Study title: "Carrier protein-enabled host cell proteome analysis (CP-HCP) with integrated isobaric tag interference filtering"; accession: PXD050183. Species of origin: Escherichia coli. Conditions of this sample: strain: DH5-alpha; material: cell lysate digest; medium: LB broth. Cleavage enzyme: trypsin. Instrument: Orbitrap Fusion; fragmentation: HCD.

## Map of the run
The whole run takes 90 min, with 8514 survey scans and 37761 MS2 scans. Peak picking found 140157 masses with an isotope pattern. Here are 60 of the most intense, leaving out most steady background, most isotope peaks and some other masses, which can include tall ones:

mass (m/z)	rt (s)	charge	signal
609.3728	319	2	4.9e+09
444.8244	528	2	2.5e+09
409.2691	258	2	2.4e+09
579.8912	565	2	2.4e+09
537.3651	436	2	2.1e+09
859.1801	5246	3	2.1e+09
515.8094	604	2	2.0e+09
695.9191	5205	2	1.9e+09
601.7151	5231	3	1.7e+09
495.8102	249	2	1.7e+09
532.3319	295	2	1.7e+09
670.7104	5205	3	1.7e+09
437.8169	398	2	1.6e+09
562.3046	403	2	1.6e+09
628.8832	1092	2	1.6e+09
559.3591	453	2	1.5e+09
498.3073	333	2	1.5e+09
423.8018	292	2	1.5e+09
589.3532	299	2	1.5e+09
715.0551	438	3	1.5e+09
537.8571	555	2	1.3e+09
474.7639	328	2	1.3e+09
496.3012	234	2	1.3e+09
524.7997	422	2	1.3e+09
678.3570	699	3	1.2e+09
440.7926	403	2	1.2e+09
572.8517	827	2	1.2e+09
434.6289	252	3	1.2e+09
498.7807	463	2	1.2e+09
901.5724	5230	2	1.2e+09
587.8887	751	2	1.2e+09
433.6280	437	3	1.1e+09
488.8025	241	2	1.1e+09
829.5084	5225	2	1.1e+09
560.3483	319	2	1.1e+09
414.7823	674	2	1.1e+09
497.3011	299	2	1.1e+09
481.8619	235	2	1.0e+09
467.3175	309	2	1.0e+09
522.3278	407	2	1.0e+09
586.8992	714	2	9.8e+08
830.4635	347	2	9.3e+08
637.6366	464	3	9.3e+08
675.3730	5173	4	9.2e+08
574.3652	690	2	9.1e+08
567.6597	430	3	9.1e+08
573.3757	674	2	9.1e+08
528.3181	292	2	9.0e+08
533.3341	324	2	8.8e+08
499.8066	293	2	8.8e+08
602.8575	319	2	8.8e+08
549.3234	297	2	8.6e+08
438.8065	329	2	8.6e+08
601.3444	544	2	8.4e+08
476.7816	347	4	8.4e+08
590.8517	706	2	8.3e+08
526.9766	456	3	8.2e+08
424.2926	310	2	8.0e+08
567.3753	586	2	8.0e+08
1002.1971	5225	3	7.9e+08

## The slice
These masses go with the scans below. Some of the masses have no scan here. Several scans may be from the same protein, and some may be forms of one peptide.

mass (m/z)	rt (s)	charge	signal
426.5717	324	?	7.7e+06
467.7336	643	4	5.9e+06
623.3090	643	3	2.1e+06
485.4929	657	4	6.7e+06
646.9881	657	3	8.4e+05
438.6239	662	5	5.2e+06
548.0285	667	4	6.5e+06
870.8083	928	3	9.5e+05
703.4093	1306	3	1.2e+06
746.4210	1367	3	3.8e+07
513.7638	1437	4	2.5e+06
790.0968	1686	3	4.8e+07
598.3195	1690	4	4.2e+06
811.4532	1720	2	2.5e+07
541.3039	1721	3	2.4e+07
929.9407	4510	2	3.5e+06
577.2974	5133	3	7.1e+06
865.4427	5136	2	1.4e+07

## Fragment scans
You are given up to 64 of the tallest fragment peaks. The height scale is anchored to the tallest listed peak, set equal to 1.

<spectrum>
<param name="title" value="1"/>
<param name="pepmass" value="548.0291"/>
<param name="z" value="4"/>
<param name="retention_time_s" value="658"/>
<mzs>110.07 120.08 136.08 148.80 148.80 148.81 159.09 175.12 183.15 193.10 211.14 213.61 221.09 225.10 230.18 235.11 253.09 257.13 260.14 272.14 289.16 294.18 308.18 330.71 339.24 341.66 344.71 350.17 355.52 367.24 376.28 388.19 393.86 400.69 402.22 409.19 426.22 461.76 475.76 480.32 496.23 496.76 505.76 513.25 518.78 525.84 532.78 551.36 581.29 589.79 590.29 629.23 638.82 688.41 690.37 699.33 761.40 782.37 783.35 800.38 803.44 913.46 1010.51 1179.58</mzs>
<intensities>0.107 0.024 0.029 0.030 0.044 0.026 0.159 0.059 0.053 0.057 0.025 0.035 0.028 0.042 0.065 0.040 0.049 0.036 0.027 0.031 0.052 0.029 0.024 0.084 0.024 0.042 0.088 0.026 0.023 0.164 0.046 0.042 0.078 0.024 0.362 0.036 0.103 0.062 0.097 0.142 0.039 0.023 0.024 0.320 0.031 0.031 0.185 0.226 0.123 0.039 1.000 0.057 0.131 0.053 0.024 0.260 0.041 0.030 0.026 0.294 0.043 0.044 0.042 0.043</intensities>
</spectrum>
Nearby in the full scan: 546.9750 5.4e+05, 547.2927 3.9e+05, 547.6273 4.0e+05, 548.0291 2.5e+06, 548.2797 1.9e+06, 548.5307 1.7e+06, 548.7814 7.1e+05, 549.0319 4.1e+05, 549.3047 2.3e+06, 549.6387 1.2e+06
Peak labels: {"y1 +R": 175.12, "y2 +N": 289.16, "y3 +H": 426.22, "y3^2": 213.61, "y4 +S": 513.25, "y4^2": 257.13, "y5 +W": 699.33, "y5^2": 350.17, "y6 +T": 800.38, "y6^2": 400.69, "y7 +L": 913.46, "y8 +P": 1010.51, "y8^2": 505.76, "b1 +(tmt)-H": 367.24, "b2 +I": 480.32, "b3 +A": 551.36, "b4 +H": 688.41, "b4^2": 344.71, "b5 +D": 803.44, "b5^2": 402.22, "b6^2 +F": 475.76, "b7^2 +N": 532.78, "b7^3": 355.52, "b8 +D": 1179.58, "b8^2": 590.29, "b8^3": 393.86, "b9^2 +P": 638.82, "y2-NH3": 272.14, "y3-NH3": 409.19, "y4-NH3": 496.23, "y5-NH3^2": 341.66, "y6-H2O": 782.37, "y6-NH3": 783.35, "y8-H2O^2": 496.76, "b8-H2O^2": 581.29, "a1": 339.24, "internal-PL-CO": 183.15, "internal-PL": 211.14, "internal-SH": 225.10, "internal-HD": 253.09, "immonium H": 110.07, "immonium F": 120.08, "immonium W": 159.09}
Proposed sequence: (tmt)-HIAHDFNDPLTWSHNR
Estimated probability: 99%
From: Chaperone protein HtpG (htpG, P0A6Z5)

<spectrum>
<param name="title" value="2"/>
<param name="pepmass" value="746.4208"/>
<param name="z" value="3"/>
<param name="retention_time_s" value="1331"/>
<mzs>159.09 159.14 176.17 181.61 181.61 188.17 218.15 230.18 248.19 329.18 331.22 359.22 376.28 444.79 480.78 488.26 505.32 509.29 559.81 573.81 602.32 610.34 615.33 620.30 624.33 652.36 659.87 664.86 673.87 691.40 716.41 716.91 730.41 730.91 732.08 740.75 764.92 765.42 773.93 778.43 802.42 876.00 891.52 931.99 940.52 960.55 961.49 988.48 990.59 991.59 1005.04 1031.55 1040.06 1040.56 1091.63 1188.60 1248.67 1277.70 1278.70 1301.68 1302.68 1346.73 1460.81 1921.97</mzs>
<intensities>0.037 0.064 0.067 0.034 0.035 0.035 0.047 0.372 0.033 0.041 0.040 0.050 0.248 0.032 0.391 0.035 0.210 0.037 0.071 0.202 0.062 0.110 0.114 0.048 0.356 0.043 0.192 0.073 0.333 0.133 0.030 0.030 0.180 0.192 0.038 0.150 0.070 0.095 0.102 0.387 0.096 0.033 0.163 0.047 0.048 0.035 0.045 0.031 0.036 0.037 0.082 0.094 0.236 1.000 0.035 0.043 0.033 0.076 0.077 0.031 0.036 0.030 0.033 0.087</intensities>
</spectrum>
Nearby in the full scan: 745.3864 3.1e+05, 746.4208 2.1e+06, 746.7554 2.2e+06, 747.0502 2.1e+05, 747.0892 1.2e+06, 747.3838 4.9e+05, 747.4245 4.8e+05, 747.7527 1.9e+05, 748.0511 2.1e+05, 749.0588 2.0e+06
Peak labels: {"y1 +K(tmt)": 376.28, "y2 +E": 505.32, "y3 +W": 691.40, "y4 +S": 778.43, "y5 +I": 891.52, "y6 +V": 990.59, "y7 +T": 1091.63, "y9 +GE": 1277.70, "b1 +(tmt)-E": 359.22, "b2 +E": 488.26, "b4 +K(tmt)D": 960.55, "b4^2": 480.78, "b5^2 +G": 509.29, "b6^2 +E": 573.81, "b7^2 +T": 624.33, "b8 +V": 1346.73, "b8^2": 673.87, "b9^2 +I": 730.41, "b10^2 +S": 773.93, "y8-NH3^2": 602.32, "b7-H2O^2": 615.33, "b8-H2O^2": 664.86, "b10-H2O^2": 764.92, "b10-NH3^2": 765.42, "a1": 331.22, "p-NH3^3": 740.75, "immonium W": 159.09, "b9^2 iso1": 730.91, "y6 iso1": 991.59, "y9 iso1": 1278.70}
Proposed sequence: (tmt)-EEK(tmt)DGETVISWEK(tmt)
Estimated probability: 99%
From: Chaperone protein HtpG (htpG, P0A6Z5)

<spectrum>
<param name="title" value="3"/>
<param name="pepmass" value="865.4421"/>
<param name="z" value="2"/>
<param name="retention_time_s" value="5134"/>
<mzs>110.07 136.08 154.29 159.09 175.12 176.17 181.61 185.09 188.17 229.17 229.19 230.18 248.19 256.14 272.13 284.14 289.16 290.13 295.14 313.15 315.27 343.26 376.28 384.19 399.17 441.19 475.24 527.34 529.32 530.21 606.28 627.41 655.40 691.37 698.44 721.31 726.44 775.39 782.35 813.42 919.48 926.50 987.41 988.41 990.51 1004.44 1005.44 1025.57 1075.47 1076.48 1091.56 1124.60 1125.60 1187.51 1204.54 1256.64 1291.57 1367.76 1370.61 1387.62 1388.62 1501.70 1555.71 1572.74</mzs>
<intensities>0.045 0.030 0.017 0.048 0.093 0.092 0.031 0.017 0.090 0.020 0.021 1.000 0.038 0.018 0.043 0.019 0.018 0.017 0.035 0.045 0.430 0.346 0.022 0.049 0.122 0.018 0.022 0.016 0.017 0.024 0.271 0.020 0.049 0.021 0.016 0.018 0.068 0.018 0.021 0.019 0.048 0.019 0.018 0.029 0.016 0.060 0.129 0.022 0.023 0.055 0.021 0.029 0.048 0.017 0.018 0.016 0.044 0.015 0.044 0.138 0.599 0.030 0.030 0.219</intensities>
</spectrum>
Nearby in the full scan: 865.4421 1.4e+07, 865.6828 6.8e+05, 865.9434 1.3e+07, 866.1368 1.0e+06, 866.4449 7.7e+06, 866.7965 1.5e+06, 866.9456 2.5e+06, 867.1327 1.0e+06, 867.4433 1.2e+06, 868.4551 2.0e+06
Peak labels: {"y1 +R": 175.12, "y2 +N": 289.16, "y3 +W": 475.24, "y4 +M": 606.28, "y5 +D": 721.31, "y7 +PW": 1004.44, "y8 +A": 1075.47, "y11 +PSQ": 1387.62, "b4": 655.40, "b5 +A": 726.44, "b8 +PWD": 1124.60, "y2-NH3": 272.13, "y7-NH3": 987.41, "internal-PSQ-H2O": 295.14, "internal-PSQ": 313.15, "internal-PSQA": 384.19, "internal-PWD": 399.17, "internal-PWDM": 530.21, "immonium W": 159.09}
Proposed sequence: (tmt)-IPSQAPWDMWNR
Estimated probability: 99%
From: Chaperone protein HtpG (htpG, P0A6Z5)

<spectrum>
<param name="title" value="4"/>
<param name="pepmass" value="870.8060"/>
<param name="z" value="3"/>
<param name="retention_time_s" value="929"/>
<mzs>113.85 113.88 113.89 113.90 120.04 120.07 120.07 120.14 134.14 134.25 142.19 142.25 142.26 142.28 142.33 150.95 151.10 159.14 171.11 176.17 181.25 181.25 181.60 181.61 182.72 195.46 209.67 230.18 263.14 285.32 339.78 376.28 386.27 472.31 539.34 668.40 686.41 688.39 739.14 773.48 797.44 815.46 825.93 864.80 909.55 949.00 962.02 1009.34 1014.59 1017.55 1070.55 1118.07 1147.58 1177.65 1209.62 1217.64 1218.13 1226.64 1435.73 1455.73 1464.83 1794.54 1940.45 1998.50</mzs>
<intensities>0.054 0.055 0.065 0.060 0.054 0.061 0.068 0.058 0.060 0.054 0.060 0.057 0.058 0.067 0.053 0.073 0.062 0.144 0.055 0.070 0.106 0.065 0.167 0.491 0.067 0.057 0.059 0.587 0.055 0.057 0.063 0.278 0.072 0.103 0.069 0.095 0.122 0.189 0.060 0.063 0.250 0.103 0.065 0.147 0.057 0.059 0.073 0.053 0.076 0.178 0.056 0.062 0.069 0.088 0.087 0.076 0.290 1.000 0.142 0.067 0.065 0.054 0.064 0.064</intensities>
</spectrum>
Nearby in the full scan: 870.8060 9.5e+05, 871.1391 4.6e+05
Peak labels: {"y1 +K(tmt)": 376.28, "y2 +Y": 539.34, "y3 +F": 686.41, "y4 +E": 815.46, "y6^2 +YK(tmt)": 668.40, "y7 +E": 1464.83, "y8^2 +E": 797.44, "y11^2 +ITD": 962.02, "b2 +NK(tmt)": 472.31, "b4 +SE": 688.39, "b7 +ITD": 1017.55, "b14^2": 1118.07, "p-H2O^3": 864.80}
Proposed sequence: NK(tmt)SEITDEEYK(tmt)EFYK(tmt)
Estimated probability: 99%
From: Chaperone protein HtpG (htpG, P0A6Z5)

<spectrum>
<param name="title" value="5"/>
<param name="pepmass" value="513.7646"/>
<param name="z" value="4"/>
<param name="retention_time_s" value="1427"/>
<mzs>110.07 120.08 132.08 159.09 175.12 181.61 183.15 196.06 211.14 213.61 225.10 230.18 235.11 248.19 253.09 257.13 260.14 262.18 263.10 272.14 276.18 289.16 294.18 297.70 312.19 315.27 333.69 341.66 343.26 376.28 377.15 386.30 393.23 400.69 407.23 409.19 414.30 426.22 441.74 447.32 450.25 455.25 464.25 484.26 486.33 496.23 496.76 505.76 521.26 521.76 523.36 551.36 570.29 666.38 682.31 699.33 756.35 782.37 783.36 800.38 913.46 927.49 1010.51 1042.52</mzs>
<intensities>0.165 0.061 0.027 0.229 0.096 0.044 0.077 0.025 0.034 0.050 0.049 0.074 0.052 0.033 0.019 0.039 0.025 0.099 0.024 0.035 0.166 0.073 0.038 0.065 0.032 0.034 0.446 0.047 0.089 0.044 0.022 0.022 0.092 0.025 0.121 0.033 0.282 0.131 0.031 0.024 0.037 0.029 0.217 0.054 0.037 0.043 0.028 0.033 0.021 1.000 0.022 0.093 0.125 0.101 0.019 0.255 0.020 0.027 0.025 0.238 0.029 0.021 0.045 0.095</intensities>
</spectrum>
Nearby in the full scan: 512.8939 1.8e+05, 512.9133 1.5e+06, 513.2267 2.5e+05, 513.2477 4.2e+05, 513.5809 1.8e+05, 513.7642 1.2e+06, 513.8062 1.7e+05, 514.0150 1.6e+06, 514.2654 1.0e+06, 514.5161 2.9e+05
Against scan 1, this peptide measures about 137.06 Da lighter. The peaks in common include scan 1's y3^2, y4^2, y5, y6, y6^2, y7, y8 and y8^2. Shifted by that mass, divided by the ion's charge: scan 1's b2 to 343.26 (b1 here), b3 to 414.30 (b2 here), b4 to 551.36 (b3 here), b4^2 to 276.18 (b3^2 here), b5 to 666.38 (b4 here).
Peak labels: {"y1 +R": 175.12, "y2 +N": 289.16, "y3 +H": 426.22, "y3^2": 213.61, "y4^2 +S": 257.13, "y5 +W": 699.33, "y6 +T": 800.38, "y6^2": 400.69, "y7 +L": 913.46, "y8 +P": 1010.51, "y8^2": 505.76, "b1 +(tmt)-I": 343.26, "b2 +A": 414.30, "b3 +H": 551.36, "b3^2": 276.18, "b4 +D": 666.38, "b4^2": 333.69, "b5^2 +F": 407.23, "b6 +N": 927.49, "b6^2": 464.25, "b7 +D": 1042.52, "b7^2": 521.76, "b8^2 +P": 570.29, "y2-NH3": 272.14, "y3-NH3": 409.19, "y4-NH3": 496.23, "y5-NH3": 682.31, "y5-NH3^2": 341.66, "y6-H2O": 782.37, "y6-NH3": 783.36, "y8-H2O^2": 496.76, "b6-H2O^2": 455.25, "a1": 315.27, "a2": 386.30, "a3": 523.36, "internal-PL-CO": 183.15, "internal-PL": 211.14, "internal-SH": 225.10, "internal-DF-CO": 235.11, "internal-HD": 253.09, "internal-DF": 263.10, "internal-PLT-H2O": 294.18, "internal-PLT": 312.19, "internal-DFN": 377.15, "immonium H": 110.07, "immonium F": 120.08, "immonium W": 159.09}
Proposed sequence: (tmt)-IAHDFNDPLTWSHNR
Estimated probability: 99%
From: Chaperone protein HtpG (htpG, P0A6Z5)

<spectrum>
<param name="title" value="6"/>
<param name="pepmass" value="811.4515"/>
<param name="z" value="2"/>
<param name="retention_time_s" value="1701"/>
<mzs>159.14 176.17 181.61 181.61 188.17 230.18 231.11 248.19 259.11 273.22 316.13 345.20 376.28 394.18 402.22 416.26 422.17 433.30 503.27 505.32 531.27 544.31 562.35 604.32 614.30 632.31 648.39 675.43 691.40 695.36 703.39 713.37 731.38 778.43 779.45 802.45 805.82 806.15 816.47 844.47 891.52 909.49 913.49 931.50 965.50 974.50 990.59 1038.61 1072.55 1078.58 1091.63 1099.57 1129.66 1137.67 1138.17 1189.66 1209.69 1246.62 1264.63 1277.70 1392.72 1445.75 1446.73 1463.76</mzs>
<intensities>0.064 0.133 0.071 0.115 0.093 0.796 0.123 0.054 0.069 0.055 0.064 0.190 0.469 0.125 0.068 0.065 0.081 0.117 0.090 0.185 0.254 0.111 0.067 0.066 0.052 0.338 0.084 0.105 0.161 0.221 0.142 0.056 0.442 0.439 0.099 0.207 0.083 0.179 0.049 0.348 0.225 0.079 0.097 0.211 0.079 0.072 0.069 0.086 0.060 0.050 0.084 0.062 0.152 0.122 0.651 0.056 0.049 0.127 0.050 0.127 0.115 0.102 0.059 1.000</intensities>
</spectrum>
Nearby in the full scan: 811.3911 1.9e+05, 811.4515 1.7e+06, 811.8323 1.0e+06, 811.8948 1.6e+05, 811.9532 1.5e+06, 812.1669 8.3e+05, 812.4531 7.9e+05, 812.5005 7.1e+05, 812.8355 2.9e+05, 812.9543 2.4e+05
Relative to scan 2, the neutral mass is about 615.35 Da lighter. The peaks in common include scan 2's y1, y2, y3, y4, y5, y6, y7 and y9. Shifted by that mass: scan 2's b4 to 345.20 (b1 here), b8 to 731.38 (b5 here).
Peak labels: {"y1 +K(tmt)": 376.28, "y2 +E": 505.32, "y3 +W": 691.40, "y4 +S": 778.43, "y5 +I": 891.52, "y6 +V": 990.59, "y7 +T": 1091.63, "y9 +GE": 1277.70, "b1 +(tmt)-D": 345.20, "b2 +G": 402.22, "b3 +E": 531.27, "b4 +T": 632.31, "b5 +V": 731.38, "b6 +I": 844.47, "b7 +S": 931.50, "b9 +WE": 1246.62, "b4-H2O": 614.30, "b5-H2O": 713.37, "b7-H2O": 913.49, "b8-H2O": 1099.57, "a3": 503.27, "a4": 604.32, "a5": 703.39, "a6": 816.47, "p-H2O^2": 802.45, "internal-WE": 316.13}
Proposed sequence: (tmt)-DGETVISWEK(tmt)
Estimated probability: 99%
From: Chaperone protein HtpG (htpG, P0A6Z5)

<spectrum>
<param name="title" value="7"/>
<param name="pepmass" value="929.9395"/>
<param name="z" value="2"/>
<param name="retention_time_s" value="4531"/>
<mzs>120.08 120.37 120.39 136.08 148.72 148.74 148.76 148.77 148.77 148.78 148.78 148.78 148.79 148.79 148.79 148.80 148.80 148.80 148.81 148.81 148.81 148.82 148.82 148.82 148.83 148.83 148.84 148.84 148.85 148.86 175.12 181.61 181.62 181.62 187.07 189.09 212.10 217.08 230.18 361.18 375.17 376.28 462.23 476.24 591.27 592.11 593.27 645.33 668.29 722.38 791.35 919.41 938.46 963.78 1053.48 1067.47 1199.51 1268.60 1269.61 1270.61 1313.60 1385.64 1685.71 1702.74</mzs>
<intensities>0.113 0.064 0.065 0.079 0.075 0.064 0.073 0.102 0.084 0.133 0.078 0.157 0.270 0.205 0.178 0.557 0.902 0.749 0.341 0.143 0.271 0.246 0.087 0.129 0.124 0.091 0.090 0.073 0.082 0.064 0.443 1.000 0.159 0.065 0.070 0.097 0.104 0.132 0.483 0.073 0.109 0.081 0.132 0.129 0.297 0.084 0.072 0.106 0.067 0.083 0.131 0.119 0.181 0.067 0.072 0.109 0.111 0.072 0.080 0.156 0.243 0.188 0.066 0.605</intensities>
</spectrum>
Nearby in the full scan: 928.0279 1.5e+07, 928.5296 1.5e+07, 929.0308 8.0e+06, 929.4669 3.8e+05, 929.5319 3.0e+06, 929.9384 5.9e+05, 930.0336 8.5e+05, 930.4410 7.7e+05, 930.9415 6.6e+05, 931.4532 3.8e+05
Peak labels: {"y1 +R": 175.12, "y10": 1268.60, "b2 +(tmt)-MD": 476.24, "b3 +D": 591.27, "b5 +AE": 791.35, "b6 +Q": 919.41, "y5-NH3": 645.33, "y7-NH3^2": 462.23, "immonium F": 120.08, "immonium Y": 136.08, "y10 iso1": 1269.61}
Proposed sequence: (tmt)-MDDAEQFMPNYLR
Estimated probability: 65%
From: Chaperone protein HtpG (htpG, P0A6Z5), if the peptide is right

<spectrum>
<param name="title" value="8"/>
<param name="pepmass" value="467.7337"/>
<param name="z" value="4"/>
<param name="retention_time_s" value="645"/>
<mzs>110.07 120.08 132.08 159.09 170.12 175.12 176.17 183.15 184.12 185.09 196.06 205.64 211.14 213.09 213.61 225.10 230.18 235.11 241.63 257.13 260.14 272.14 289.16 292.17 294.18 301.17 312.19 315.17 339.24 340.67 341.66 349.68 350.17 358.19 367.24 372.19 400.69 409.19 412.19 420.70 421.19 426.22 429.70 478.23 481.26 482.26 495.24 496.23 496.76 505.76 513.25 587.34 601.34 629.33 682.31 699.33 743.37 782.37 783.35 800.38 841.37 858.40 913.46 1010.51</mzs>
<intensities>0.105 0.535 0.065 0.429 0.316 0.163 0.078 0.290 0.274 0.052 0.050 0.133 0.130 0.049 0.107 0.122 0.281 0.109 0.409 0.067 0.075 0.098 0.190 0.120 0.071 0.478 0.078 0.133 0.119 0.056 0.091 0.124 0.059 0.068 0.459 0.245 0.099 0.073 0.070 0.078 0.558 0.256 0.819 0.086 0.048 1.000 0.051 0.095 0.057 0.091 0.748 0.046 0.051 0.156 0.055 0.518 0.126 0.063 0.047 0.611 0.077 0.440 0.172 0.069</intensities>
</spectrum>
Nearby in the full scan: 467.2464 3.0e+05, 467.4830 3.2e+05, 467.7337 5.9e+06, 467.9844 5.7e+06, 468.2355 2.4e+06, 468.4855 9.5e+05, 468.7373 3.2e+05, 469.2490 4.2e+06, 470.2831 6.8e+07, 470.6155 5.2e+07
Against scan 5, the neutral mass is about 184.12 Da lighter. Shared peaks include scan 5's y3^2, y4^2, y5, y6, y6^2, y7, y8 and y8^2. Moved by the same mass, divided by the ion's charge: scan 5's b3^2 to 184.12 (b1^2 here), b4^2 to 241.63 (b2^2 here), b5^2 to 315.17 (b3^2 here), b6 to 743.37 (b4 here), b6^2 to 372.19 (b4^2 here).
Peak labels: {"y1 +R": 175.12, "y2 +N": 289.16, "y3 +H": 426.22, "y3^2": 213.61, "y4 +S": 513.25, "y4^2": 257.13, "y5 +W": 699.33, "y5^2": 350.17, "y6 +T": 800.38, "y6^2": 400.69, "y7 +L": 913.46, "y8 +P": 1010.51, "y8^2": 505.76, "b1^2 +(tmt)-H": 184.12, "b2^2 +D": 241.63, "b3 +F": 629.33, "b3^2": 315.17, "b4 +N": 743.37, "b4^2": 372.19, "b5 +D": 858.40, "b5^2": 429.70, "b6^2 +P": 478.23, "y2-NH3": 272.14, "y3-NH3": 409.19, "y4-H2O": 495.24, "y4-NH3": 496.23, "y5-NH3": 682.31, "y5-NH3^2": 341.66, "y6-H2O": 782.37, "y6-NH3": 783.35, "y8-H2O^2": 496.76, "b5-NH3": 841.37, "b5-H2O^2": 420.70, "b5-NH3^2": 421.19, "a3": 601.34, "internal-PL-CO": 183.15, "internal-DP-CO": 185.09, "internal-PL": 211.14, "internal-DP": 213.09, "internal-SH": 225.10, "internal-PLT-H2O": 294.18, "internal-PLT": 312.19, "immonium H": 110.07, "immonium F": 120.08, "immonium W": 159.09}
Proposed sequence: (tmt)-HDFNDPLTWSHNR
Estimated probability: 99%
From: Chaperone protein HtpG (htpG, P0A6Z5)

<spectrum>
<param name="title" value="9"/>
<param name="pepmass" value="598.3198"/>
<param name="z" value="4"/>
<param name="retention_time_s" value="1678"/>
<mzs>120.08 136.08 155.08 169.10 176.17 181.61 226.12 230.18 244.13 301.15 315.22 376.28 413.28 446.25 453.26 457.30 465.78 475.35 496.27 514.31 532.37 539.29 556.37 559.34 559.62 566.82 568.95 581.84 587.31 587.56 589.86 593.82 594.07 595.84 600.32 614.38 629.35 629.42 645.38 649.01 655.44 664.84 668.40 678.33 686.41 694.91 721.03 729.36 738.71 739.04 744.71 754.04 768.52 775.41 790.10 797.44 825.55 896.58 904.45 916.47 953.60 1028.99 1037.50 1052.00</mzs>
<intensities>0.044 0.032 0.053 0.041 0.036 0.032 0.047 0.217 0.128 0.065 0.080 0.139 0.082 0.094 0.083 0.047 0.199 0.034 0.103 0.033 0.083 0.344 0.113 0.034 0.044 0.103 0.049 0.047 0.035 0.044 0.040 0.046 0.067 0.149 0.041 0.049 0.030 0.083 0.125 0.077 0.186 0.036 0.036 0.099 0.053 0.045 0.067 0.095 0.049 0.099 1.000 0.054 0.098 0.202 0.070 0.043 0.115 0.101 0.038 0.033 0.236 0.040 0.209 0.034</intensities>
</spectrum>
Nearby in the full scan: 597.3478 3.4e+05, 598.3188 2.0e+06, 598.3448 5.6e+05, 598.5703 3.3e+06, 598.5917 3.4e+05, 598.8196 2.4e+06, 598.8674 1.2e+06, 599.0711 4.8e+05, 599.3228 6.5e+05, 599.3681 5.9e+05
Peak labels: no ion series assigned
Proposed sequence: no peptide assigned

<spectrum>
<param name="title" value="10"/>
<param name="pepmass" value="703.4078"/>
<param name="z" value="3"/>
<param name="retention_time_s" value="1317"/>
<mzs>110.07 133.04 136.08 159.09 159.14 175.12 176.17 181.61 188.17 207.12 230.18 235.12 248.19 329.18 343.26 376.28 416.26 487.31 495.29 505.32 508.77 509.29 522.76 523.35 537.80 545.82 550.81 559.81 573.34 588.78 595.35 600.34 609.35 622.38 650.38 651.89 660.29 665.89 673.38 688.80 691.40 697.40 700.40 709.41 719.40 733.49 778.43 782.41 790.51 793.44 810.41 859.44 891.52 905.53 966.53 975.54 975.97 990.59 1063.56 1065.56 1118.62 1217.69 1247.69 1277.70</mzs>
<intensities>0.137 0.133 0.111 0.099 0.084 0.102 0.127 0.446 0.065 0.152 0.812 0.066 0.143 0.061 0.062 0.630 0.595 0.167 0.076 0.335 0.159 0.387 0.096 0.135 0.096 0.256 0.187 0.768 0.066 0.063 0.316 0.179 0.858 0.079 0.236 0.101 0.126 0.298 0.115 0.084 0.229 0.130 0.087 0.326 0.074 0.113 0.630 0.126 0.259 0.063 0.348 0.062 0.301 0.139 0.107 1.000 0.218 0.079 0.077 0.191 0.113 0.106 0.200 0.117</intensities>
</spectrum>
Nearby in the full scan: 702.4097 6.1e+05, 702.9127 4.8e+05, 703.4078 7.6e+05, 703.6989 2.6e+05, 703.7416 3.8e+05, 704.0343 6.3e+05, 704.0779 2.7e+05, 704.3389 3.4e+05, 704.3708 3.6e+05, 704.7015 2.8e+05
Compared with scan 2, this peptide measures about 129.04 Da lighter. The peaks in common include scan 2's y1, y2, y3, y4, y5, y6 and y9. Moved by the same mass, divided by the ion's charge: that scan's b4^2 to 416.26 (b3^2 here), b6^2 to 509.29 (b5^2 here), b7^2 to 559.81 (b6^2 here), b8 to 1217.69 (b7 here), b8^2 to 609.35 (b7^2 here).
Peak labels: {"y1 +K(tmt)": 376.28, "y2 +E": 505.32, "y3 +W": 691.40, "y4 +S": 778.43, "y5 +I": 891.52, "y6 +V": 990.59, "y9 +GET": 1277.70, "b3^2 +(tmt)-EK(tmt)D": 416.26, "b5^2 +GE": 509.29, "b6 +T": 1118.62, "b6^2": 559.81, "b7 +V": 1217.69, "b7^2": 609.35, "b8^2 +I": 665.89, "b9^2 +S": 709.41, "y2-H2O": 487.31, "y7-NH3^2": 537.80, "b6-H2O^2": 550.81, "b7-H2O^2": 600.34, "b9-H2O^2": 700.40, "b10-H2O^2": 793.44, "p-H2O^3": 697.40, "immonium W": 159.09}
Proposed sequence: (tmt)-EK(tmt)DGETVISWEK(tmt)
Estimated probability: 99%
From: Chaperone protein HtpG (htpG, P0A6Z5)

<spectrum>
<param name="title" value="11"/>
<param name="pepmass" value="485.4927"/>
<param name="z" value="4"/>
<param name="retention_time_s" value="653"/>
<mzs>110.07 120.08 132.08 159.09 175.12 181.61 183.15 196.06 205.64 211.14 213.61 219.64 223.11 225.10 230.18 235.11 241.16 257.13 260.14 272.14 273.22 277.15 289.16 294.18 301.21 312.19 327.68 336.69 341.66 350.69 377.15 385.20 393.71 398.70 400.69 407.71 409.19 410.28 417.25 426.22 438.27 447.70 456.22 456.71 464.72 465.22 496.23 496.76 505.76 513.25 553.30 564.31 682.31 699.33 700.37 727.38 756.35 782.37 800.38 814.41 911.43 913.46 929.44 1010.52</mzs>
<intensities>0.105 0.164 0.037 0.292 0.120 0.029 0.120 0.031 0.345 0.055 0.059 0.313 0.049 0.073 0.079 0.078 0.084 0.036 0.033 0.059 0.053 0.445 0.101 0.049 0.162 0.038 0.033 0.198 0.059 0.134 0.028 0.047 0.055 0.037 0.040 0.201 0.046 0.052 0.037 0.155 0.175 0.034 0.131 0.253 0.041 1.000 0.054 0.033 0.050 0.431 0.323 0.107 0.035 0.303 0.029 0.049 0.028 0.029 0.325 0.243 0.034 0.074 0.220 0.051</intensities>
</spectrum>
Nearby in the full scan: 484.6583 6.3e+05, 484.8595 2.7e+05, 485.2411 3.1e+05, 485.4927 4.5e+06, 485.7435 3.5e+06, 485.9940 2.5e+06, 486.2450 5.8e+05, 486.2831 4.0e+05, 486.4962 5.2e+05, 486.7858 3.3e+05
Relative to scan 8, the neutral mass is about 71.04 Da heavier. Recurring here: that scan's y4, y4^2, y5, y6, y6^2, y7, y8 and y8^2. Moved by the same mass, divided by the ion's charge: that scan's b1^2 to 219.64 (b2^2 here), b2^2 to 277.15 (b3^2 here), b3^2 to 350.69 (b4^2 here), b4 to 814.41 (b5 here), b4^2 to 407.71 (b5^2 here).
Peak labels: {"y1 +R": 175.12, "y2 +N": 289.16, "y3 +H": 426.22, "y3^2": 213.61, "y4 +S": 513.25, "y4^2": 257.13, "y5 +W": 699.33, "y6 +T": 800.38, "y6^2": 400.69, "y7 +L": 913.46, "y8 +P": 1010.52, "y8^2": 505.76, "b2^2 +(tmt)-AH": 219.64, "b3^2 +D": 277.15, "b4^2 +F": 350.69, "b5 +N": 814.41, "b5^2": 407.71, "b6 +D": 929.44, "b6^2": 465.22, "y2-NH3": 272.14, "y3-NH3": 409.19, "y4-NH3": 496.23, "y5-NH3": 682.31, "y5-NH3^2": 341.66, "y6-H2O": 782.37, "y8-H2O^2": 496.76, "b5-H2O^2": 398.70, "b6-H2O": 911.43, "b6-H2O^2": 456.22, "b6-NH3^2": 456.71, "internal-PL-CO": 183.15, "internal-PL": 211.14, "internal-SH": 225.10, "internal-PLT-H2O": 294.18, "internal-PLT": 312.19, "internal-DFN": 377.15, "immonium H": 110.07, "immonium F": 120.08, "immonium W": 159.09}
Proposed sequence: (tmt)-AHDFNDPLTWSHNR
Estimated probability: 99%
From: Chaperone protein HtpG (htpG, P0A6Z5)

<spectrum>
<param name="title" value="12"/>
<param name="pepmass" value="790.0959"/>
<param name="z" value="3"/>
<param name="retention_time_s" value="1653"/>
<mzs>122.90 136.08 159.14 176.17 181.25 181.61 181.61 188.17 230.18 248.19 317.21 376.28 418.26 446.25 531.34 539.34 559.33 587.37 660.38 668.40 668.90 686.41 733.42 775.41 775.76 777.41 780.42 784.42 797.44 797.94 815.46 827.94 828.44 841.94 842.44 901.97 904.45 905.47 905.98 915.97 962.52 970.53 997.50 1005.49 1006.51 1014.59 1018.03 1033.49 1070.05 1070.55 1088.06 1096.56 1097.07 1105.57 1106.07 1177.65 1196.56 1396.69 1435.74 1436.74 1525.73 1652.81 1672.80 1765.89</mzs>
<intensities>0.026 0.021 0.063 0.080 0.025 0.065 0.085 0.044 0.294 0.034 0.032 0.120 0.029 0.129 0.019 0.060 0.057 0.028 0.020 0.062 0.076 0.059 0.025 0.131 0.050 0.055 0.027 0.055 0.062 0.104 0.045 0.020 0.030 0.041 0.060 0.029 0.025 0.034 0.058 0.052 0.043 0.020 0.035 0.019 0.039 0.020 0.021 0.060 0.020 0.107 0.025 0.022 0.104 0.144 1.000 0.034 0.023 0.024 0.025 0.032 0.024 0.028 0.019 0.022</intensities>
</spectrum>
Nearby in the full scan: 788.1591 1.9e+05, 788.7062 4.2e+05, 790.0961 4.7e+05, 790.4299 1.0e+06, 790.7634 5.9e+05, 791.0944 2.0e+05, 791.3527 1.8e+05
Against scan 4, this peptide measures about 242.13 Da lighter. Recurring here: that scan's y1, y2, y3, y4, y6^2 and y8^2. Shifted by that mass: that scan's b4 to 446.25 (b2 here), b7 to 775.41 (b5 here).
Peak labels: {"y1 +K(tmt)": 376.28, "y2 +Y": 539.34, "y3 +F": 686.41, "y4 +E": 815.46, "y6^2 +YK(tmt)": 668.40, "y8^2 +EE": 797.44, "y10^2 +TD": 905.47, "b1 +(tmt)-S": 317.21, "b2 +E": 446.25, "b3 +I": 559.33, "b4 +T": 660.38, "b5 +D": 775.41, "b6 +E": 904.45, "b7 +E": 1033.49, "b8 +Y": 1196.56, "b9^2 +K(tmt)": 777.41, "b10^2 +E": 841.94, "y12-NH3^2": 1018.03, "a2": 418.26, "a3": 531.34, "p-NH3^3": 784.42, "immonium Y": 136.08, "y6^2 iso1": 668.90, "y8^2 iso1": 797.94, "b10^2 iso1": 842.44}
Proposed sequence: (tmt)-SEITDEEYK(tmt)EFYK(tmt)
Estimated probability: 99%
From: Chaperone protein HtpG (htpG, P0A6Z5)

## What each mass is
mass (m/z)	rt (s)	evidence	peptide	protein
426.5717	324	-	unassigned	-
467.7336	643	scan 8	(tmt)-HDFNDPLTWSHNR	htpG
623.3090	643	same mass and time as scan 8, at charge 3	(tmt)-HDFNDPLTWSHNR	htpG
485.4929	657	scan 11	(tmt)-AHDFNDPLTWSHNR	htpG
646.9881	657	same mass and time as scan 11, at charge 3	(tmt)-AHDFNDPLTWSHNR	htpG
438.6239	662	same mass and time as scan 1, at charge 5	(tmt)-HIAHDFNDPLTWSHNR	htpG
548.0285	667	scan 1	(tmt)-HIAHDFNDPLTWSHNR	htpG
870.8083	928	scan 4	NK(tmt)SEITDEEYK(tmt)EFYK(tmt)	htpG
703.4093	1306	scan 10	(tmt)-EK(tmt)DGETVISWEK(tmt)	htpG
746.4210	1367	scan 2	(tmt)-EEK(tmt)DGETVISWEK(tmt)	htpG
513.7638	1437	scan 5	(tmt)-IAHDFNDPLTWSHNR	htpG
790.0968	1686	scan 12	(tmt)-SEITDEEYK(tmt)EFYK(tmt)	htpG
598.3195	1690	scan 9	unassigned	-
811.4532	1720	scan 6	(tmt)-DGETVISWEK(tmt)	htpG
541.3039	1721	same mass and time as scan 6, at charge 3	(tmt)-DGETVISWEK(tmt)	htpG
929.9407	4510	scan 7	(tmt)-MDDAEQFMPNYLR (uncertain)	htpG, if the peptide is right
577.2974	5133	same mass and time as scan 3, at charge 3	(tmt)-IPSQAPWDMWNR	htpG
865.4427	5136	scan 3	(tmt)-IPSQAPWDMWNR	htpG

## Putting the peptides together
- Scans 1, 2, 3, 4, 5, 6, 8, 10, 11 and 12: 10 peptides of Chaperone protein HtpG (htpG, P0A6Z5). These scans cover residues 214-226, 237-267 and 280-291 of its 624 residues. Scan 7 may belong here too.